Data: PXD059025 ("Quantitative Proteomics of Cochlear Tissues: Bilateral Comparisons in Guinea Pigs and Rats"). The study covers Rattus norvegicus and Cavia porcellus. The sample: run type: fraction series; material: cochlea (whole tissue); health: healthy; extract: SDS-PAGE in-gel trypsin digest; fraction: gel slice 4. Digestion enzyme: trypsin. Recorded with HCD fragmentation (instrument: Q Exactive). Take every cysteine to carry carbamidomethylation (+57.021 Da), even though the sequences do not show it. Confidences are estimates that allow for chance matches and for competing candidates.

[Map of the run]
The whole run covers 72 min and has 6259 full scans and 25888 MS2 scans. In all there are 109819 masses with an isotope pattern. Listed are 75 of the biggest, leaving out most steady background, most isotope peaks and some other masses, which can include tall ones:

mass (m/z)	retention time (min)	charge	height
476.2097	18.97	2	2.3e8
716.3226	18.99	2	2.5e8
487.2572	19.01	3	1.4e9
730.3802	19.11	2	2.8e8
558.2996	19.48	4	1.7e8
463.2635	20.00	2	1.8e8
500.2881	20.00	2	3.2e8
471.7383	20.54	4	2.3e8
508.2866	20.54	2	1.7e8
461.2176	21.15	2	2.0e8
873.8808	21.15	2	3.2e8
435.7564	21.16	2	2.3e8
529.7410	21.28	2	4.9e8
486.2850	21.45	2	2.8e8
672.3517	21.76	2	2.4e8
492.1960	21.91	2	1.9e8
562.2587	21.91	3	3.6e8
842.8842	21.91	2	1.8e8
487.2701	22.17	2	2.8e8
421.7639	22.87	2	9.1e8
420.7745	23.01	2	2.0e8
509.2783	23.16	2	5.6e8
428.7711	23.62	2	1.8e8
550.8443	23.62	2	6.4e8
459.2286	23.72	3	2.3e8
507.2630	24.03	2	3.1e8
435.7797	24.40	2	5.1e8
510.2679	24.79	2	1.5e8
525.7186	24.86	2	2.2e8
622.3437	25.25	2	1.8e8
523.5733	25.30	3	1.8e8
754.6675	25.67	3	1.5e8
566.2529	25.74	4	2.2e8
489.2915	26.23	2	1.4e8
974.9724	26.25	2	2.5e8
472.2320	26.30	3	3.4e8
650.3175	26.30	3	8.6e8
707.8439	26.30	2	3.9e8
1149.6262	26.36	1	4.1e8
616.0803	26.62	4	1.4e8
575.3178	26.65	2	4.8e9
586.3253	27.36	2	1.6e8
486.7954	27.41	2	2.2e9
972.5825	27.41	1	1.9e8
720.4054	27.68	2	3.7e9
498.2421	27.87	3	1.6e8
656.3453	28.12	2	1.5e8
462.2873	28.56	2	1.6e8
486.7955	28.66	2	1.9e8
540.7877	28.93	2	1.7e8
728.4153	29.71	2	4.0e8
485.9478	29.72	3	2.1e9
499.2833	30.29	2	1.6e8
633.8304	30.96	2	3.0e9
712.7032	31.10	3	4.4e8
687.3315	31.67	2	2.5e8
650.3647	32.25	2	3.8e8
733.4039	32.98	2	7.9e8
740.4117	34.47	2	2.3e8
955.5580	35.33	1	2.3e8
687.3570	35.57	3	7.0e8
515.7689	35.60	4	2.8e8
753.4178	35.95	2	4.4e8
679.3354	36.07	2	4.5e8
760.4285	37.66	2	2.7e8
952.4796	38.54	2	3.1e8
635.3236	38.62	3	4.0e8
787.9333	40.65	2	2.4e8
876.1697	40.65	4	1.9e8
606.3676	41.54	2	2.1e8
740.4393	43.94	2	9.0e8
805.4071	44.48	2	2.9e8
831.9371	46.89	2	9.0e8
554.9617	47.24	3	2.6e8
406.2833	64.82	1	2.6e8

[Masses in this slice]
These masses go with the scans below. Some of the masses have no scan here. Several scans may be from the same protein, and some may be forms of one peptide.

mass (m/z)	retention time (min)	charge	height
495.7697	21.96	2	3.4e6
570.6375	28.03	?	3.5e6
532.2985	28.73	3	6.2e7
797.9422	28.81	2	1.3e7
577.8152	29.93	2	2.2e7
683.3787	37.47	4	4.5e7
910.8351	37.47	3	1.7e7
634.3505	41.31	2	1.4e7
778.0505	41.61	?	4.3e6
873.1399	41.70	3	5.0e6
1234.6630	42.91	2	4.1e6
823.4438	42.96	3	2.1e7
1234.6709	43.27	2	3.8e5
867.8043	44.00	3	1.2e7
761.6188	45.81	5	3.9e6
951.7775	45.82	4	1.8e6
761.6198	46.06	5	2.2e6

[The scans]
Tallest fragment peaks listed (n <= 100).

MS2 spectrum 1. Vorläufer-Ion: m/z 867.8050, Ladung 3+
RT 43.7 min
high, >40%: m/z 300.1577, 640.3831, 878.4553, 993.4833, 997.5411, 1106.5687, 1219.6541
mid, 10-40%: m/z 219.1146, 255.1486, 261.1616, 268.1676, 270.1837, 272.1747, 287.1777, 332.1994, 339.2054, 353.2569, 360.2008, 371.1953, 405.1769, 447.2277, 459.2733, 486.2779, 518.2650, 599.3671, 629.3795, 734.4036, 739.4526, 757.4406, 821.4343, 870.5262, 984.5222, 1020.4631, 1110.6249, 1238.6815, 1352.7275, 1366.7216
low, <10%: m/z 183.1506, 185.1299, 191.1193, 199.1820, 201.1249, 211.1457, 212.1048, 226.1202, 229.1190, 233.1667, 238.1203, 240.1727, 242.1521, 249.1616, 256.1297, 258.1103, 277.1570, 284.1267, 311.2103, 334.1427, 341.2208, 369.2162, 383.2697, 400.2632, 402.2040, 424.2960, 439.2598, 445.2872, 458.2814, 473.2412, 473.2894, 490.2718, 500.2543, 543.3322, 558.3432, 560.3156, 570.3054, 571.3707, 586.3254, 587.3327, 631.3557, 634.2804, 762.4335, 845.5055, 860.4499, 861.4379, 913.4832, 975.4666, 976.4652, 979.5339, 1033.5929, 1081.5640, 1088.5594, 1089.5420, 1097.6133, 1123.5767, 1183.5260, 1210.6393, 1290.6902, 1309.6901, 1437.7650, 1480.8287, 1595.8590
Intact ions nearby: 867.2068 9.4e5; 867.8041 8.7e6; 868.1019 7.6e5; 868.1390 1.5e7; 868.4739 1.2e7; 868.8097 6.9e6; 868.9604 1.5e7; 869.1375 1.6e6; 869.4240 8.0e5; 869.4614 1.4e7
Proposed sequence: LPGLAFLYMDKNQLEEVPSALPR [0.99]
Protein: Prolargin (Prelp, Q9EQP5)
Fragment annotation: 183.1506 a2+; 211.1457 b2+; 238.1203 internal PSA-H2O; 240.1727 a3+; 242.1521 internal GLA; 255.1486 y2-NH3+; 256.1297 internal PSA; 268.1676 b3+; 272.1747 y2+; 332.1994 internal LAF; 339.2054 internal PGLA; 369.2162 internal PSAL; 371.1953 internal QLE; 445.2872 internal LAFL; 486.2779 internal PGLAF; 490.2718 y9-H2O++; 543.3322 y5+; 640.3831 y6+; 739.4526 y7+; 979.5339 y9-H2O+; 997.5411 y9+; 1110.6249 y10+; 1238.6815 y11+; 1352.7275 y12+; 1480.8287 y13+; 1595.8590 y14+

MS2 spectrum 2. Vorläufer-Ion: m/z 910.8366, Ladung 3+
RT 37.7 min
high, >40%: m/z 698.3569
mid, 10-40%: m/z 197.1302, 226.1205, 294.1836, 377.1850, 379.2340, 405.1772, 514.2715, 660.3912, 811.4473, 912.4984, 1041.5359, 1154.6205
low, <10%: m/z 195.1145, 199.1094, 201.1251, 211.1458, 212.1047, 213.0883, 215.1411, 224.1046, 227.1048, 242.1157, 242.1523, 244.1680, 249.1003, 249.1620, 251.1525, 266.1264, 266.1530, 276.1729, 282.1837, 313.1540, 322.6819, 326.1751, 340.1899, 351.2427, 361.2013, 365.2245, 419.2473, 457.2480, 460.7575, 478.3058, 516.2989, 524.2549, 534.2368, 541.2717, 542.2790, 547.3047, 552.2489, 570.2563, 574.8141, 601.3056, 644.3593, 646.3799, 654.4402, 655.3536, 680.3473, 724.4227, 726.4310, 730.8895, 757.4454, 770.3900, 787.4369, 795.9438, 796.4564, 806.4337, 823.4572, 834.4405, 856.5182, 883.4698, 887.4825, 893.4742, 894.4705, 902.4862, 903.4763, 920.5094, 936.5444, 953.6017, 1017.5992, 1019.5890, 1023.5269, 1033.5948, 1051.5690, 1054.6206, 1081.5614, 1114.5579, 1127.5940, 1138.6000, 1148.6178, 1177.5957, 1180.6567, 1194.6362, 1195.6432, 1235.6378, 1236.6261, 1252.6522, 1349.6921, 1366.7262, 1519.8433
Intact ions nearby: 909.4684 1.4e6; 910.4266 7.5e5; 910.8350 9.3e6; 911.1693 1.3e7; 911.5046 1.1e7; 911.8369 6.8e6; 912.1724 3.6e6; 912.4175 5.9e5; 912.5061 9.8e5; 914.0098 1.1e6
Proposed sequence: VPPAIHQLYLDSNKIETIPSGYFK [0.99]
Protein: Prolargin (Prelp, Q9EQP5)
Fragment annotation: 197.1302 b2+; 224.1046 internal PSG-H2O; 242.1157 internal PSG; 266.1530 internal PPA; 276.1729 b3-H2O+; 282.1837 internal PAI; 294.1836 b3+; 365.2245 b4+; 419.2473 internal PAIH; 457.2480 y3+; 478.3058 b5+; 514.2715 y4+; 516.2989 internal PPAIH; 542.2790 internal HQLY; 547.3047 internal PAIHQ; 552.2489 internal PSGYF; 601.3056 y5+; 644.3593 internal PPAIHQ; 660.3912 internal PAIHQL; 680.3473 y6-H2O+; 698.3569 y6+; 811.4473 y7+; 856.5182 b8+; 894.4705 y8-H2O+; 912.4984 y8+; 1019.5890 b9+; 1023.5269 y9-H2O+; 1041.5359 y9+; 1154.6205 y10+

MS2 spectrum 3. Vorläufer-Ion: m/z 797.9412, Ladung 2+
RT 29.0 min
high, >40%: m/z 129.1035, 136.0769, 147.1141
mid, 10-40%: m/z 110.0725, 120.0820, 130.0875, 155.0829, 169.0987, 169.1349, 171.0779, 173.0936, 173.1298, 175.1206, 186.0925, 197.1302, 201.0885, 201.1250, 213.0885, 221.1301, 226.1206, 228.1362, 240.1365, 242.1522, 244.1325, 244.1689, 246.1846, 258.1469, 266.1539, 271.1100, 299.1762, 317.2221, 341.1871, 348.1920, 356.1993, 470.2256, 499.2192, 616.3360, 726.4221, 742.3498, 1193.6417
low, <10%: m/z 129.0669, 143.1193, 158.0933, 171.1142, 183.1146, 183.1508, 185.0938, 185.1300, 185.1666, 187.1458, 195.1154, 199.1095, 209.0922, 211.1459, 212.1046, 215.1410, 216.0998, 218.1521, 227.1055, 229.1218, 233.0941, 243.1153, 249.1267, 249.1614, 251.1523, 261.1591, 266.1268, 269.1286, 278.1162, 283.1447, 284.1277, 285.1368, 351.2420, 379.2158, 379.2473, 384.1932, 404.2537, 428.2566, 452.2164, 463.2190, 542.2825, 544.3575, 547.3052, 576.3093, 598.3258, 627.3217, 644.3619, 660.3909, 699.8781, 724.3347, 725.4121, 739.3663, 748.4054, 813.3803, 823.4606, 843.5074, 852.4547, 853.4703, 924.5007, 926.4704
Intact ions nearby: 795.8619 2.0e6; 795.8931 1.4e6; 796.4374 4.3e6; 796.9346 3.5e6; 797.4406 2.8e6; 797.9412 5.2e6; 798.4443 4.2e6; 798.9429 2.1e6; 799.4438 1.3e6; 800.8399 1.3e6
Proposed sequence: VPPAIHQLYLDSNK [0.99]
Protein: Prolargin (Prelp, Q9EQP5)
Fragment annotation: 110.0725 immonium H; 129.1035 y1-H2O+; 130.0875 y1-NH3+; 136.0769 immonium Y; 147.1141 y1+; 169.1349 a2+; 197.1302 b2+; 244.1325 y2-NH3+; 261.1591 y2+; 266.1539 internal PPA; 348.1920 y3+; 463.2190 y4+; 547.3052 internal PAIHQ; 576.3093 y5+; 644.3619 internal PPAIHQ; 660.3909 internal PAIHQL; 699.8781 y12++; 725.4121 b7-H2O+; 739.3663 y6+; 748.4054 y13++; 852.4547 y7+

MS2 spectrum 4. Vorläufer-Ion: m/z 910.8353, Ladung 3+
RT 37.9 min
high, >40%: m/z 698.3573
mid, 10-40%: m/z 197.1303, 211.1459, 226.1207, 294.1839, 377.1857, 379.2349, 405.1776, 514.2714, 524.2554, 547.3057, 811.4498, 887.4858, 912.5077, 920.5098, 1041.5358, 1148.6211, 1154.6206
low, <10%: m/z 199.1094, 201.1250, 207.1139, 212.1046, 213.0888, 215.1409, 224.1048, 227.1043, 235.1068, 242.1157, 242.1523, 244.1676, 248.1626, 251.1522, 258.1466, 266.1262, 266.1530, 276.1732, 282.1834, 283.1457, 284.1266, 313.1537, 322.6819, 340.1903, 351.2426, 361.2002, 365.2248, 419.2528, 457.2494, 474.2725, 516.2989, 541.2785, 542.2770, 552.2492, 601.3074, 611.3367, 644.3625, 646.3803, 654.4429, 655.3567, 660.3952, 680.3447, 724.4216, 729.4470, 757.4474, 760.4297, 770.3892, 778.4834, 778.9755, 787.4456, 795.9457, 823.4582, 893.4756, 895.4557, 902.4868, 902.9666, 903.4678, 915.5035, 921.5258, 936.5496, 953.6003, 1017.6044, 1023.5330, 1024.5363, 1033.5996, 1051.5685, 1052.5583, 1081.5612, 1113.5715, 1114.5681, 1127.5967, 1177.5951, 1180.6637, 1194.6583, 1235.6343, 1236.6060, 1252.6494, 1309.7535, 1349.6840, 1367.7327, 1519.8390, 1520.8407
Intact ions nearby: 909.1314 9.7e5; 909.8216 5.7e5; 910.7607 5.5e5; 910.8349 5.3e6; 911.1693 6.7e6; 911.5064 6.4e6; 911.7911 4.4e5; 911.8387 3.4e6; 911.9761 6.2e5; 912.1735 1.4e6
The same precursor as scan 2 and at about the same time. Shared peaks include scan 2's b4+, y3+, y4+, y5+, y6+, y7+, y9+ and y10+.
Proposed sequence: VPPAIHQLYLDSNKIETIPSGYFK [0.90]
Protein: Prolargin (Prelp, Q9EQP5)
Fragment annotation: 197.1303 b2+; 224.1048 internal PSG-H2O; 242.1157 internal PSG; 266.1530 internal PPA; 276.1732 b3-H2O+; 282.1834 internal PAI; 294.1839 b3+; 365.2248 b4+; 379.2349 internal PPAI; 457.2494 y3+; 514.2714 y4+; 516.2989 internal PPAIH; 542.2770 internal HQLY; 547.3057 internal PAIHQ; 552.2492 internal PSGYF; 601.3074 y5+; 644.3625 internal PPAIHQ; 680.3447 y6-H2O+; 698.3573 y6+; 811.4498 y7+; 1023.5330 y9-H2O+; 1024.5363 y9-H2O+ 13C; 1041.5358 y9+; 1154.6206 y10+

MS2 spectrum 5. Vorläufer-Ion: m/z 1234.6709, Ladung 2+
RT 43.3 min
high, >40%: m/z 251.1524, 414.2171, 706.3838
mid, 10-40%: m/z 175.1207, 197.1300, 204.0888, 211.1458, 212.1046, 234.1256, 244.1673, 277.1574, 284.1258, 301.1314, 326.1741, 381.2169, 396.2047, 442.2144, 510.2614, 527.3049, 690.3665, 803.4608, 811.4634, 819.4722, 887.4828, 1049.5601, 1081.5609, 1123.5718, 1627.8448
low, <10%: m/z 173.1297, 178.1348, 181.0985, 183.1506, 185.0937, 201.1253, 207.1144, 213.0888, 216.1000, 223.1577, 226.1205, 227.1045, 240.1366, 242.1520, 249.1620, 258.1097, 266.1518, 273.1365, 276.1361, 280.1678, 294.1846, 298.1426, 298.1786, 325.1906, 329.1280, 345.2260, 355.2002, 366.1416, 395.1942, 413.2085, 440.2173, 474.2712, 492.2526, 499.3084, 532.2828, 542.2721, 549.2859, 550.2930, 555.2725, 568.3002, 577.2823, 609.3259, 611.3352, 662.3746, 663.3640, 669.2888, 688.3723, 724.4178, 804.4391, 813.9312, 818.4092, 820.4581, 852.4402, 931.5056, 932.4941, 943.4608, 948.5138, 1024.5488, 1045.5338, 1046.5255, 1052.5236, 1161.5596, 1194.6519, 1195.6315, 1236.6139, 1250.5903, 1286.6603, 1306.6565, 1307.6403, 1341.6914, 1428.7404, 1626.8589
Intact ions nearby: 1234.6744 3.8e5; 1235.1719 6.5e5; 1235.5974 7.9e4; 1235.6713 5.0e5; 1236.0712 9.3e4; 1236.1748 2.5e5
Proposed sequence: IHYLYLQNNFITELPVESFK [0.99]
Protein: Prolargin (Prelp, Q9EQP5)
Fragment annotation: 183.1506 internal LP-CO; 197.1300 internal PV; 211.1458 internal LP; 223.1577 a2+; 242.1520 internal LQ; 251.1524 b2+; 273.1365 internal HY-CO; 277.1574 y2-NH3+; 294.1846 y2+; 301.1314 internal HY; 326.1741 internal PVE; 381.2169 y3+; 396.2047 b3-H2O+; 413.2085 internal PVES; 414.2171 b3+; 492.2526 y4-H2O+; 499.3084 a4+; 510.2614 y4+; 527.3049 b4+; 577.2823 internal HYLY; 609.3259 y5+; 662.3746 a5+; 688.3723 y6-H2O+; 690.3665 b5+; 706.3838 y6+; 803.4608 b6+; 819.4722 y7+; 931.5056 b7+; 948.5138 y8+; 1049.5601 y9+; 1306.6565 b10+

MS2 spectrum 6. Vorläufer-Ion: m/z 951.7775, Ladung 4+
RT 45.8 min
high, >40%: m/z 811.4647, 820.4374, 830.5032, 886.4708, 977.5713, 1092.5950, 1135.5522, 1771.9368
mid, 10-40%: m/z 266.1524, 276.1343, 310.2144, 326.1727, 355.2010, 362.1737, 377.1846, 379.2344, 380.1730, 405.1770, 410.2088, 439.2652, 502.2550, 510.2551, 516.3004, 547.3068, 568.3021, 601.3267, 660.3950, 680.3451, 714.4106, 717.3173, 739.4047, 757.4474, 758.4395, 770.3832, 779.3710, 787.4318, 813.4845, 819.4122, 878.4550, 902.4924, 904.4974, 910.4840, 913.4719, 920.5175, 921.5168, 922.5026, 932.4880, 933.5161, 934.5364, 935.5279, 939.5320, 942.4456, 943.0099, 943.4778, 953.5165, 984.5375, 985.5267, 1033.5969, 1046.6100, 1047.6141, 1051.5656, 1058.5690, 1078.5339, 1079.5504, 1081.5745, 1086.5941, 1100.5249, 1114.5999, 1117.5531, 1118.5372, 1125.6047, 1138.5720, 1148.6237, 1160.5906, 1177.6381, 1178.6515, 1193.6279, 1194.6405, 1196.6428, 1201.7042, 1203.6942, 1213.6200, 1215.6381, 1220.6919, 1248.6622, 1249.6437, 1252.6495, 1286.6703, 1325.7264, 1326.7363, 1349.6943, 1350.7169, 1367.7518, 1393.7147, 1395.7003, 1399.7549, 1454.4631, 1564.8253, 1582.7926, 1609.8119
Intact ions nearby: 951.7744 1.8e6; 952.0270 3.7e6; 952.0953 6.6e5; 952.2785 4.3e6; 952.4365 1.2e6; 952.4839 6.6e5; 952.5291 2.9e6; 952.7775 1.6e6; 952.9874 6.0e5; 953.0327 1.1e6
Proposed sequence: VPPAIHQLYLDSNKIETIPSGYFKDFPNLAFIR [0.90]
Protein: Prolargin (Prelp, Q9EQP5)
Fragment annotation: 266.1524 internal PPA; 355.2010 internal IPSG; 516.3004 internal PPAIH; 547.3068 internal PAIHQ; 680.3451 internal PSGYFK; 830.5032 y7+; 886.4708 y15++; 943.0099 y16++; 977.5713 y8+; 984.5375 y17-H2O++; 1092.5950 y9+; 1114.5999 y19++; 1178.6515 y20++; 1220.6919 y10+; 1367.7518 y11+; 1771.9368 y15+

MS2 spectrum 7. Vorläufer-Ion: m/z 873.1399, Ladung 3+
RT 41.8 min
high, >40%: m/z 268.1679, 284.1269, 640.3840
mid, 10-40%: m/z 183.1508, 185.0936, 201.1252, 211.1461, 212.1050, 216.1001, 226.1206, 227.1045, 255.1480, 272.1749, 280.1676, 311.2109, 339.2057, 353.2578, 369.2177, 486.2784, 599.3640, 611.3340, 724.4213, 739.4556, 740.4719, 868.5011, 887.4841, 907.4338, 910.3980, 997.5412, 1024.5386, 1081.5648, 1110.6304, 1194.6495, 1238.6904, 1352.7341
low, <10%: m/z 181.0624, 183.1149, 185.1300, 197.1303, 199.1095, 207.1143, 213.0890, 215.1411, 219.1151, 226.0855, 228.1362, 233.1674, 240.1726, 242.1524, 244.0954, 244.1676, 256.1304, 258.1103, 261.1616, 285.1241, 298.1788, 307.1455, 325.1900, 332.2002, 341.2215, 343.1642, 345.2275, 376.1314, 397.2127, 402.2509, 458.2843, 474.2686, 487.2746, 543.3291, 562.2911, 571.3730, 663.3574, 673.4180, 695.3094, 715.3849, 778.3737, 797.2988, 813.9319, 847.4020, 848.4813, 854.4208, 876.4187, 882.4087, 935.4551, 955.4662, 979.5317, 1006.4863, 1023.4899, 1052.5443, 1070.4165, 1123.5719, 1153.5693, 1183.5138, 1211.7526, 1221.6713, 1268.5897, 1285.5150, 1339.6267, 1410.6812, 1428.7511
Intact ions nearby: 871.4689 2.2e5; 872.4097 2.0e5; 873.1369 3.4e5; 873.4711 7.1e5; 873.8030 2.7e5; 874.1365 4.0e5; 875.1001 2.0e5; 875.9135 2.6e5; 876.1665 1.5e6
Against scan 1, the neutral mass is about 16.00 Da heavier. Shared peaks include that scan's y2+, y5+, y6+, y7+, y9+, y10+, y11+ and y12+.
Proposed sequence: LPGLAFLYM(+15.99)DKNQLEEVPSALPR [0.99]
Protein: Prolargin (Prelp, Q9EQP5)
Fragment annotation: 183.1508 a2+; 211.1461 b2+; 240.1726 a3+; 242.1524 internal GLA; 255.1480 y2-NH3+; 256.1304 internal PSA; 268.1679 b3+; 272.1749 y2+; 332.2002 internal LAF; 339.2057 internal PGLA; 369.2177 internal PSAL; 486.2784 internal PGLAF; 543.3291 y5+; 599.3640 b6+; 611.3340 y11-NH3++; 640.3840 y6+; 739.4556 y7+; 868.5011 y8+; 979.5317 y9-H2O+; 997.5412 y9+; 1081.5648 b19++; 1110.6304 y10+; 1221.6713 y11-NH3+; 1238.6904 y11+; 1352.7341 y12+

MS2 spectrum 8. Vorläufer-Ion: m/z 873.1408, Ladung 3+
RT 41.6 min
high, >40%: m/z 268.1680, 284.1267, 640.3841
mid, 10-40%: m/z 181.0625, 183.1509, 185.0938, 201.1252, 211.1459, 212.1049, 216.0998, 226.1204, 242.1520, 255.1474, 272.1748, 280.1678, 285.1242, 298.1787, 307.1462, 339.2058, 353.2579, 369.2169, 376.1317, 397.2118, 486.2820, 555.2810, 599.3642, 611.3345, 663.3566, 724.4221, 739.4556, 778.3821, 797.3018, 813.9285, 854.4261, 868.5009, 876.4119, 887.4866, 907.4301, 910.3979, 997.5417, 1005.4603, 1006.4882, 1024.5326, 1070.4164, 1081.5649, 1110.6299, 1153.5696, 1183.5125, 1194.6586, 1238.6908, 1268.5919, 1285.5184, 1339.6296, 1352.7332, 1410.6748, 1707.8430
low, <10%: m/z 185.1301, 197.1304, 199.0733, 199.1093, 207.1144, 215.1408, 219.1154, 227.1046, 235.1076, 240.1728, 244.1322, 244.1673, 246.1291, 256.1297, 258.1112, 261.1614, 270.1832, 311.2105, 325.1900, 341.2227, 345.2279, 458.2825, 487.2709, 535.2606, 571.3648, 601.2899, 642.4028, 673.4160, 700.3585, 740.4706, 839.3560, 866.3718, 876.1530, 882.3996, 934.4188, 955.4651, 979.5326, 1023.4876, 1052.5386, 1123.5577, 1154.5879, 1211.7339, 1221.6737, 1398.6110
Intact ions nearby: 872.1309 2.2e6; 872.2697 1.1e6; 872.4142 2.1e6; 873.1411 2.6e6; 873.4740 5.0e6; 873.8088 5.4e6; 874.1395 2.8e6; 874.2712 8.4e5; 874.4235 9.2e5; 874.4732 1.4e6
The same precursor as scan 7 and at about the same time. Recurring here: scan 7's y2+, y6+, y7+, y8+, y9+, y10+, y11+ and y12+.
Proposed sequence: LPGLAFLYM(+15.99)DKNQLEEVPSALPR [0.99]
Protein: Prolargin (Prelp, Q9EQP5)
Fragment annotation: 183.1509 a2+; 211.1459 b2+; 240.1728 a3+; 242.1520 internal GLA; 255.1474 y2-NH3+; 268.1680 b3+; 272.1748 y2+; 339.2058 internal PGLA; 369.2169 internal PSAL; 571.3648 a6+; 599.3642 b6+; 611.3345 y11-NH3++; 640.3841 y6+; 739.4556 y7+; 868.5009 y8+; 979.5326 y9-H2O+; 997.5417 y9+; 1081.5649 b19++; 1110.6299 y10+; 1221.6737 y11-NH3+; 1238.6908 y11+; 1352.7332 y12+

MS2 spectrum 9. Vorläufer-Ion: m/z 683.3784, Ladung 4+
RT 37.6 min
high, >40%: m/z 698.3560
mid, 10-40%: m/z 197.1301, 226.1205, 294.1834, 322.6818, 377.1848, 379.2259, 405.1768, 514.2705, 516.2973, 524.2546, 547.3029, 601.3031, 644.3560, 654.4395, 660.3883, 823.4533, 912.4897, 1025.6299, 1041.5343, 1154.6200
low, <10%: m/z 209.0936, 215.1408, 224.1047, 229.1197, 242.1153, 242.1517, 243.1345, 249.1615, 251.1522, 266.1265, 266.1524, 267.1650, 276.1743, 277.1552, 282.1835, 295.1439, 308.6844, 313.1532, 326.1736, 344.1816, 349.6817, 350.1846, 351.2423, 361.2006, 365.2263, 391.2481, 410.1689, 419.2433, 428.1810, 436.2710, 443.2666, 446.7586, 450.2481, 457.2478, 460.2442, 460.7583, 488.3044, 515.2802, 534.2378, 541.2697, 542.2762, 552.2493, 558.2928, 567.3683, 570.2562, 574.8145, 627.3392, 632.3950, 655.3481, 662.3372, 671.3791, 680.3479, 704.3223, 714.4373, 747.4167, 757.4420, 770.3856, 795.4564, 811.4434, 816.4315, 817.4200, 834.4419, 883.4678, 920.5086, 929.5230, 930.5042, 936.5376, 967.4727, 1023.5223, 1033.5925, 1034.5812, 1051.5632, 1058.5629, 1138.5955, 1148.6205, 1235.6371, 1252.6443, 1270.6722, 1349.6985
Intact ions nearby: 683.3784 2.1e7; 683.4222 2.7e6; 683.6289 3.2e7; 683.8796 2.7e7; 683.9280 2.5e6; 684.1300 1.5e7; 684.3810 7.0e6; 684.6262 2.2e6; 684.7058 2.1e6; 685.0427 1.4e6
The same neutral mass as scan 4, in a different charge state and at about the same time. Recurring here: scan 4's b3+, y3+, y4+, y5+, y6+, y7+, y9+ and y10+.
Proposed sequence: VPPAIHQLYLDSNKIETIPSGYFK [0.90]
Protein: Prolargin (Prelp, Q9EQP5)
Fragment annotation: 197.1301 b2+; 224.1047 internal PSG-H2O; 242.1153 internal PSG; 266.1524 internal PPA; 276.1743 b3-H2O+; 277.1552 y2-NH3+; 282.1835 internal PAI; 294.1834 b3+; 326.1736 internal IET-H2O; 344.1816 internal IET; 349.6817 y6++; 405.1768 internal PSGY; 419.2433 internal PAIH; 443.2666 internal SNKI; 450.2481 internal AIHQ; 457.2478 y3+; 514.2705 y4+; 516.2973 internal PPAIH; 542.2762 internal HQLY; 547.3029 internal PAIHQ; 552.2493 internal PSGYF; 601.3031 y5+; 644.3560 internal PPAIHQ; 660.3883 internal PAIHQL; 680.3479 y6-H2O+; 698.3560 y6+; 811.4434 y7+; 912.4897 y8+; 1023.5223 y9-H2O+; 1041.5343 y9+; 1058.5629 y18++; 1154.6200 y10+

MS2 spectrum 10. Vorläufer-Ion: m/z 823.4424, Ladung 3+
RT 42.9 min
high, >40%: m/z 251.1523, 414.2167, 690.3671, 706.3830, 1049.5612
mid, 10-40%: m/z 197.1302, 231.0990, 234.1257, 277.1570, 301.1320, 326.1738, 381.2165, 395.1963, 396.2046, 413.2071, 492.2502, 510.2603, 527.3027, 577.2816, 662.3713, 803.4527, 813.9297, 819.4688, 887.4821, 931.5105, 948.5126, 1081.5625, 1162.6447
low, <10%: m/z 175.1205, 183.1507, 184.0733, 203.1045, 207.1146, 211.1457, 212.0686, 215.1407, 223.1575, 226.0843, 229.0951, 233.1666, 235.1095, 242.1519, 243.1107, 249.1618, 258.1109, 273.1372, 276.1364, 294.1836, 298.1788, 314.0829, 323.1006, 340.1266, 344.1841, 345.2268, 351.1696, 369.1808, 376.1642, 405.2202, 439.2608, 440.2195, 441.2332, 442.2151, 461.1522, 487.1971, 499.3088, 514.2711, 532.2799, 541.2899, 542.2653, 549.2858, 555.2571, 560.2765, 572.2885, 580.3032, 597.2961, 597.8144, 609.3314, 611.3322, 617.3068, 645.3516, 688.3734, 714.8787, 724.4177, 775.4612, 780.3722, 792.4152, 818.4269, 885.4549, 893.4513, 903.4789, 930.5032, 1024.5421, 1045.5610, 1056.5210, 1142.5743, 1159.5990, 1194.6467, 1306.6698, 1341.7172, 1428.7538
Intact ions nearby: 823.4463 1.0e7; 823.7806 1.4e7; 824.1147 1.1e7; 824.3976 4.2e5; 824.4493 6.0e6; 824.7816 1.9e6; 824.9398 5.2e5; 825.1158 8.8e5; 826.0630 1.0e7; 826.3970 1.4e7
The same neutral mass as scan 5, at another charge and at about the same time. Recurring here: that scan's y2+, y3+, y4+, y5+, y6+, y7+, y8+ and y9+.
Proposed sequence: IHYLYLQNNFITELPVESFK [0.99]
Protein: Prolargin (Prelp, Q9EQP5)
Fragment annotation: 183.1507 internal LP-CO; 197.1302 internal PV; 203.1045 internal TE-CO; 207.1146 internal SF-CO; 211.1457 internal LP; 215.1407 internal IT; 223.1575 a2+; 229.0951 internal NN; 231.0990 internal TE; 235.1095 internal SF; 242.1519 internal LQ; 243.1107 internal QN; 251.1523 b2+; 273.1372 internal HY-CO; 277.1570 y2-NH3+; 294.1836 y2+; 301.1320 internal HY; 326.1738 internal PVE; 344.1841 internal ITE; 376.1642 internal NNF; 381.2165 y3+; 396.2046 b3-H2O+; 405.2202 internal YLQ; 413.2071 internal PVES; 414.2167 b3+; 439.2608 internal ELPV; 440.2195 internal YLY; 492.2502 y4-H2O+; 499.3088 a4+; 510.2603 y4+; 514.2711 b8-H2O++; 527.3027 b4+; 560.2765 internal PVESF; 577.2816 internal HYLY; 580.3032 b9++; 609.3314 y5+; 662.3713 a5+; 688.3734 y6-H2O+; 690.3671 b5+; 706.3830 y6+; 775.4612 a6+; 803.4527 b6+; 819.4688 y7+; 930.5032 b15++; 931.5105 b7+; 948.5126 y8+; 1045.5610 b8+; 1049.5612 y9+; 1142.5743 b9-NH3+; 1159.5990 b9+; 1162.6447 y10+; 1306.6698 b10+

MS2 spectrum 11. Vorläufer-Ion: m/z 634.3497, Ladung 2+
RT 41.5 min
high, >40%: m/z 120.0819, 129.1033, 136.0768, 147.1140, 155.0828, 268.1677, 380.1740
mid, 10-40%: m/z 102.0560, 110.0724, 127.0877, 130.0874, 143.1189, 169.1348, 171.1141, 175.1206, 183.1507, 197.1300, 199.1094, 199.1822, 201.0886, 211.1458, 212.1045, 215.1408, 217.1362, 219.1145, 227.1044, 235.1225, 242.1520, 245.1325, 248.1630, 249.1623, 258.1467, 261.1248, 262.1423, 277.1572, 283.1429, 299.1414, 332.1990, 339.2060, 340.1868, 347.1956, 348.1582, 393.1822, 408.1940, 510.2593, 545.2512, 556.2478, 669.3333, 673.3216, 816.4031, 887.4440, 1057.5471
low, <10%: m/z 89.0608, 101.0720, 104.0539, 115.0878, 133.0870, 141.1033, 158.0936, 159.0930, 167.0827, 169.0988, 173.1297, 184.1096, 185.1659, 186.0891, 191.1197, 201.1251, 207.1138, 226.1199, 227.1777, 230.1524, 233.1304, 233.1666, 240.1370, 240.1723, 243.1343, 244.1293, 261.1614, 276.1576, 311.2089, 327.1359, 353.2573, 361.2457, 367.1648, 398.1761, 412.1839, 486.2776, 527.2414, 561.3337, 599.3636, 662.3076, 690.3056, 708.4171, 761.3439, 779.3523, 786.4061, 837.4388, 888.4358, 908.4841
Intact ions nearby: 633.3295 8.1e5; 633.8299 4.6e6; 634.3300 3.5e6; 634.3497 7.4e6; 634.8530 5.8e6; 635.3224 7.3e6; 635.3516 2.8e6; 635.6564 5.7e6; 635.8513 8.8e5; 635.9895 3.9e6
Compared with scan 7, this peptide measures about 1349.71 Da lighter. Shared peaks include scan 7's b2+, b3+ and b6+.
Proposed sequence: LPGLAFLYMDK [0.99]
Protein: Prolargin (Prelp, Q9EQP5)
Fragment annotation: 104.0539 immonium M; 120.0819 immonium F; 129.1033 y1-H2O+; 130.0874 y1-NH3+; 136.0768 immonium Y; 147.1140 y1+; 183.1507 a2+; 211.1458 b2+; 240.1723 a3+; 242.1520 internal GLA; 244.1293 y2-H2O+; 262.1423 y2+; 268.1677 b3+; 332.1990 internal LAF; 339.2060 internal PGLA; 393.1822 y3+; 486.2776 internal PGLAF; 556.2478 y4+; 599.3636 b6+; 669.3333 y5+; 816.4031 y6+; 887.4440 y7+; 1057.5471 y9+
Probable second peptide in the scan: HPYFYAPELLYYAEK, charge 3, m/z 635.32; its peaks: 235.1225 b2+; 276.1576 y2+; 347.1956 y3+; 510.2593 y4+; 545.2512 b4+; 673.3216 y5+; 779.3523 b6+; 786.4061 y6+

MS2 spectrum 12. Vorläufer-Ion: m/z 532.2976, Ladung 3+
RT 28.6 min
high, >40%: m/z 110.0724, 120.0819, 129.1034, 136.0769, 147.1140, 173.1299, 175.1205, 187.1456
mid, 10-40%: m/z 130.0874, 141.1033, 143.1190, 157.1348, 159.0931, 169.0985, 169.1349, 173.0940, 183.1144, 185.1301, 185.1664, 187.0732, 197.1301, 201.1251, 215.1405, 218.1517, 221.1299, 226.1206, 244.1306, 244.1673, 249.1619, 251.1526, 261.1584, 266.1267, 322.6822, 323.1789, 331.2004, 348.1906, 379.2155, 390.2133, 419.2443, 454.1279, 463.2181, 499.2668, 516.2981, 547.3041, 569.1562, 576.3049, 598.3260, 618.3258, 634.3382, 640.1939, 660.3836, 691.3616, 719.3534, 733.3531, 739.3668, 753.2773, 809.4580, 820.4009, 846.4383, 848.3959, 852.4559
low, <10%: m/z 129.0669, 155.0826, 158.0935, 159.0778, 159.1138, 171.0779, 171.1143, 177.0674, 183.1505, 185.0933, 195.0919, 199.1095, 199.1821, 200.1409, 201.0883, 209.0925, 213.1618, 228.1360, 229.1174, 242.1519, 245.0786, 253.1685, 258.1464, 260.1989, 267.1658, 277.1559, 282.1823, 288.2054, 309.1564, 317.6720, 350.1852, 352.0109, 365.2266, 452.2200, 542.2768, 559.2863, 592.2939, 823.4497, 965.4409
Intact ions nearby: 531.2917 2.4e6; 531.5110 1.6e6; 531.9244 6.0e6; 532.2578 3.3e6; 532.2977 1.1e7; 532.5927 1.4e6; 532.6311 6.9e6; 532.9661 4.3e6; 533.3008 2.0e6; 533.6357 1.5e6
Same neutral mass as scan 3, in a different charge state and at about the same time. Recurring here: that scan's b2+, y1+, y2+, y3+, y4+, y5+, y6+ and y7+.
Proposed sequence: VPPAIHQLYLDSNK [0.99]
Protein: Prolargin (Prelp, Q9EQP5)
Fragment annotation: 110.0724 immonium H; 129.1034 y1-H2O+; 130.0874 y1-NH3+; 136.0769 immonium Y; 147.1140 y1+; 169.1349 a2+; 197.1301 b2+; 244.1306 y2-NH3+; 261.1584 y2+; 282.1823 internal PAI; 348.1906 y3+; 365.2266 b4+; 419.2443 internal PAIH; 463.2181 y4+; 516.2981 internal PPAIH; 542.2768 internal HQLY; 547.3041 internal PAIHQ; 559.2863 y9++; 576.3049 y5+; 660.3836 internal PAIHQL; 691.3616 y12-NH3++; 739.3668 y6+; 852.4559 y7+

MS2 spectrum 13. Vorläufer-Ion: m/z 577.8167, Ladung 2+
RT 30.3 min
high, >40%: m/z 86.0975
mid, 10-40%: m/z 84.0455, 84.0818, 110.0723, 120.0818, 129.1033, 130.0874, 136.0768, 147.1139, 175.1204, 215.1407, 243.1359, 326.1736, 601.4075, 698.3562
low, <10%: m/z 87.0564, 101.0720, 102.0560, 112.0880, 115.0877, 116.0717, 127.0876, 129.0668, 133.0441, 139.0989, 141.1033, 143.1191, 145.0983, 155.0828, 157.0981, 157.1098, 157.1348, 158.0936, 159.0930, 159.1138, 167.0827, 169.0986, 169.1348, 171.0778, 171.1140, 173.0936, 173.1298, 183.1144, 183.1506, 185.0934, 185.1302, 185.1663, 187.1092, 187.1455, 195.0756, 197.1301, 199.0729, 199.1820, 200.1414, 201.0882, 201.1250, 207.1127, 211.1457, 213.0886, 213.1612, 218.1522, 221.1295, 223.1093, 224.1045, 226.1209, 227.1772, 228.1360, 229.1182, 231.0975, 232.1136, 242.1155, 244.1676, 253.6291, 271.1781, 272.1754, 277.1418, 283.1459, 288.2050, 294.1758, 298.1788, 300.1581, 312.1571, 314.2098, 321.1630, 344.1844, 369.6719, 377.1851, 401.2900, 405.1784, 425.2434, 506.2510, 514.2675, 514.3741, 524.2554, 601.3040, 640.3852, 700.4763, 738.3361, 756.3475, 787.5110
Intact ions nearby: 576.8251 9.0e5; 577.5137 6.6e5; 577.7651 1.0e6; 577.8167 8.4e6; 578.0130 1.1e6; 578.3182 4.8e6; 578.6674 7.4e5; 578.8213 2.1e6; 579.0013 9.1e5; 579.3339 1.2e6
Against scan 4, this peptide measures about 1575.87 Da lighter. Recurring here: scan 4's y4+, y5+ and y6+.
Proposed sequence: IETIPSGYFK [0.99]
Protein: Prolargin (Prelp, Q9EQP5)
Fragment annotation: 84.0455 immonium E-H2O; 84.0818 immonium K-NH3; 86.0975 immonium L/I; 102.0560 immonium E; 120.0818 immonium F; 129.1033 y1-H2O+; 130.0874 y1-NH3+; 136.0768 immonium Y; 147.1139 y1+; 215.1407 a2+; 224.1045 internal PSG-H2O; 242.1155 internal PSG; 243.1359 b2+; 298.1788 internal IPS; 326.1736 b3-H2O+; 344.1844 b3+; 405.1784 internal PSGY; 514.2675 y4+; 601.3040 y5+; 698.3562 y6+

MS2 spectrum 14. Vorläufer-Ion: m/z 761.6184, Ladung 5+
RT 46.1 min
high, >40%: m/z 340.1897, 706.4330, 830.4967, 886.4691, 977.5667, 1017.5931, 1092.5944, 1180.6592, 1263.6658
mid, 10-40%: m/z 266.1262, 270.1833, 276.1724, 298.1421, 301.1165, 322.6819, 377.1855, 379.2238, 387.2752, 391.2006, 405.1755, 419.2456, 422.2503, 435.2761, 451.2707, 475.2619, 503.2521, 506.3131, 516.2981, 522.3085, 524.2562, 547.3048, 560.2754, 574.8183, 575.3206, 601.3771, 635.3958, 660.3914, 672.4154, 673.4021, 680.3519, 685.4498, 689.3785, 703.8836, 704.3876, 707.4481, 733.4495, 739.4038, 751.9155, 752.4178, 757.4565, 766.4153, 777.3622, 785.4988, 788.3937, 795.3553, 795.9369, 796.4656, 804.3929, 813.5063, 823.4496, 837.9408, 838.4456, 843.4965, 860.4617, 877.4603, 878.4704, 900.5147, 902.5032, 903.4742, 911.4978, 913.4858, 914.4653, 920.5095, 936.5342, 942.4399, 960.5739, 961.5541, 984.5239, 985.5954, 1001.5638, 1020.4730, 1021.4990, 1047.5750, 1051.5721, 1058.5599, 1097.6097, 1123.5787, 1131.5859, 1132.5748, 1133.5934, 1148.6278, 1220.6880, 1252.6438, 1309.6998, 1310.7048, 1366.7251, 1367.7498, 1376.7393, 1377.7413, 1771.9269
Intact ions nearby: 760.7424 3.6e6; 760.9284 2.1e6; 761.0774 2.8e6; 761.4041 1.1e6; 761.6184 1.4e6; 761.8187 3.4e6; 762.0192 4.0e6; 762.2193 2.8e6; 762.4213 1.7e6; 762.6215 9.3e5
The same neutral mass as scan 6, at another charge and at about the same time. Recurring here: that scan's y7+, y8+, y9+, y10+, y11+, y15+ and y15++.
Proposed sequence: VPPAIHQLYLDSNKIETIPSGYFKDFPNLAFIR [0.90]
Protein: Prolargin (Prelp, Q9EQP5)
Fragment annotation: 276.1724 b3-H2O+; 419.2456 internal PAIH; 435.2761 y3+; 506.3131 y4+; 516.2981 internal PPAIH; 547.3048 internal PAIHQ; 660.3914 internal PAIHQL; 733.4495 y6+; 830.4967 y7+; 837.9408 y14++; 838.4456 y14++ 13C; 877.4603 y15-H2O++; 886.4691 y15++; 977.5667 y8+; 984.5239 y17-H2O++; 1001.5638 b9-H2O+; 1092.5944 y9+; 1220.6880 y10+; 1367.7498 y11+; 1771.9269 y15+
Probable second peptide in the scan: KFDLGQDVIDFTGHALALYR, charge 3, m/z 760.41; its peaks: 391.2006 b3+; 451.2707 y3+; 522.3085 y4+; 635.3958 y5+; 706.4330 y6+; 804.3929 b7+; 843.4965 y7+; 900.5147 y8+; 1131.5859 b10+; 1148.6278 y10+; 1263.6658 y11+; 1376.7393 y12+

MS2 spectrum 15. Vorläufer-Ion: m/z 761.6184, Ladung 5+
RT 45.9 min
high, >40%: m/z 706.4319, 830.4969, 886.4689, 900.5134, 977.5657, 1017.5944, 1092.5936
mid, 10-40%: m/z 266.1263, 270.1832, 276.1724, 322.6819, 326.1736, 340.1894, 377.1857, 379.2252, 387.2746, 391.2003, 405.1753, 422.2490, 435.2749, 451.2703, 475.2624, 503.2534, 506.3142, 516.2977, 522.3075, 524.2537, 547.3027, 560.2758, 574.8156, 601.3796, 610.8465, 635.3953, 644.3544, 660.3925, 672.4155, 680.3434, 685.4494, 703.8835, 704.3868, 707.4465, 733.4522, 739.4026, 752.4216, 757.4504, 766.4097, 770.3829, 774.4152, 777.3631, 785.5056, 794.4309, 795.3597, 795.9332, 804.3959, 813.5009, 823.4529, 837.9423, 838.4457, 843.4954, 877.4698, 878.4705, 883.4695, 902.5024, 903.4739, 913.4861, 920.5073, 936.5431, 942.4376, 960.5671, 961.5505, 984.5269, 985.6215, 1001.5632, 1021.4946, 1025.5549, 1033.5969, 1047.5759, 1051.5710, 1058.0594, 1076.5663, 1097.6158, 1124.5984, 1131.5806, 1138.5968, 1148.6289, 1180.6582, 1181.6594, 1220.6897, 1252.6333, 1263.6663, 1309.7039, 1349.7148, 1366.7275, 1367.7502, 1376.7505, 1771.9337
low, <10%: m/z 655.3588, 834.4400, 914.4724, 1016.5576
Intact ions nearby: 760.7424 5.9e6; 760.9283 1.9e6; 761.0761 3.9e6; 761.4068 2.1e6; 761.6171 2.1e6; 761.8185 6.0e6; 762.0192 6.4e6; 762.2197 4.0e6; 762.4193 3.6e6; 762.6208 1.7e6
The same precursor as scan 14 and at about the same time. Shared peaks include scan 14's y7+, y8+, y9+, y10+, y11+, y14++, y15+ and y15++.
Proposed sequence: VPPAIHQLYLDSNKIETIPSGYFKDFPNLAFIR [0.90]
Protein: Prolargin (Prelp, Q9EQP5)
Fragment annotation: 276.1724 b3-H2O+; 435.2749 y3+; 506.3142 y4+; 516.2977 internal PPAIH; 547.3027 internal PAIHQ; 610.8465 y10++; 644.3544 internal PPAIHQ; 660.3925 internal PAIHQL; 680.3434 internal PSGYFK; 794.4309 y13++; 830.4969 y7+; 837.9423 y14++; 838.4457 y14++ 13C; 877.4698 y15-H2O++; 886.4689 y15++; 977.5657 y8+; 984.5269 y17-H2O++; 1001.5632 b9-H2O+; 1058.0594 y18++; 1092.5936 y9+; 1220.6897 y10+; 1367.7502 y11+; 1771.9337 y15+
Probable second peptide in the scan: KFDLGQDVIDFTGHALALYR, charge 3, m/z 760.41; its peaks: 391.2003 b3+; 451.2703 y3+; 522.3075 y4+; 635.3953 y5+; 706.4319 y6+; 804.3959 b7+; 843.4954 y7+; 900.5134 y8+; 1131.5806 b10+; 1148.6289 y10+; 1263.6663 y11+; 1376.7505 y12+

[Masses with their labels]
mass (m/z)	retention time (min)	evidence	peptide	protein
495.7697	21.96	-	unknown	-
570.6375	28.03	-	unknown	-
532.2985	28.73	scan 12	VPPAIHQLYLDSNK	Prelp
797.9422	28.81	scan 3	VPPAIHQLYLDSNK	Prelp
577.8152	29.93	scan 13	IETIPSGYFK	Prelp
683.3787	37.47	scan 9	VPPAIHQLYLDSNKIETIPSGYFK	Prelp
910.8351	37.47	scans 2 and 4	VPPAIHQLYLDSNKIETIPSGYFK	Prelp
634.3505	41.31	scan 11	LPGLAFLYMDK	Prelp
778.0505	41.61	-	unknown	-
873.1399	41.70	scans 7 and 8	LPGLAFLYM(+15.99)DKNQLEEVPSALPR	Prelp
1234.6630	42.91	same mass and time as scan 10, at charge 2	IHYLYLQNNFITELPVESFK	Prelp
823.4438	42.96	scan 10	IHYLYLQNNFITELPVESFK	Prelp
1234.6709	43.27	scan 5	IHYLYLQNNFITELPVESFK	Prelp
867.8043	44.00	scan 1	LPGLAFLYMDKNQLEEVPSALPR	Prelp
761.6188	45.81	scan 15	VPPAIHQLYLDSNKIETIPSGYFKDFPNLAFIR	Prelp
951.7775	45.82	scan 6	VPPAIHQLYLDSNKIETIPSGYFKDFPNLAFIR	Prelp
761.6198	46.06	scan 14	VPPAIHQLYLDSNKIETIPSGYFKDFPNLAFIR	Prelp

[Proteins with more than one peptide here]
- Scans 1, 2, 3, 4, 5, 6, 7, 8, 9, 10, 11, 12, 13, 14 and 15: 7 peptides of Prolargin (Prelp, Q9EQP5). These scans cover residues 99-118, 144-166 and 235-267 of its 377 residues.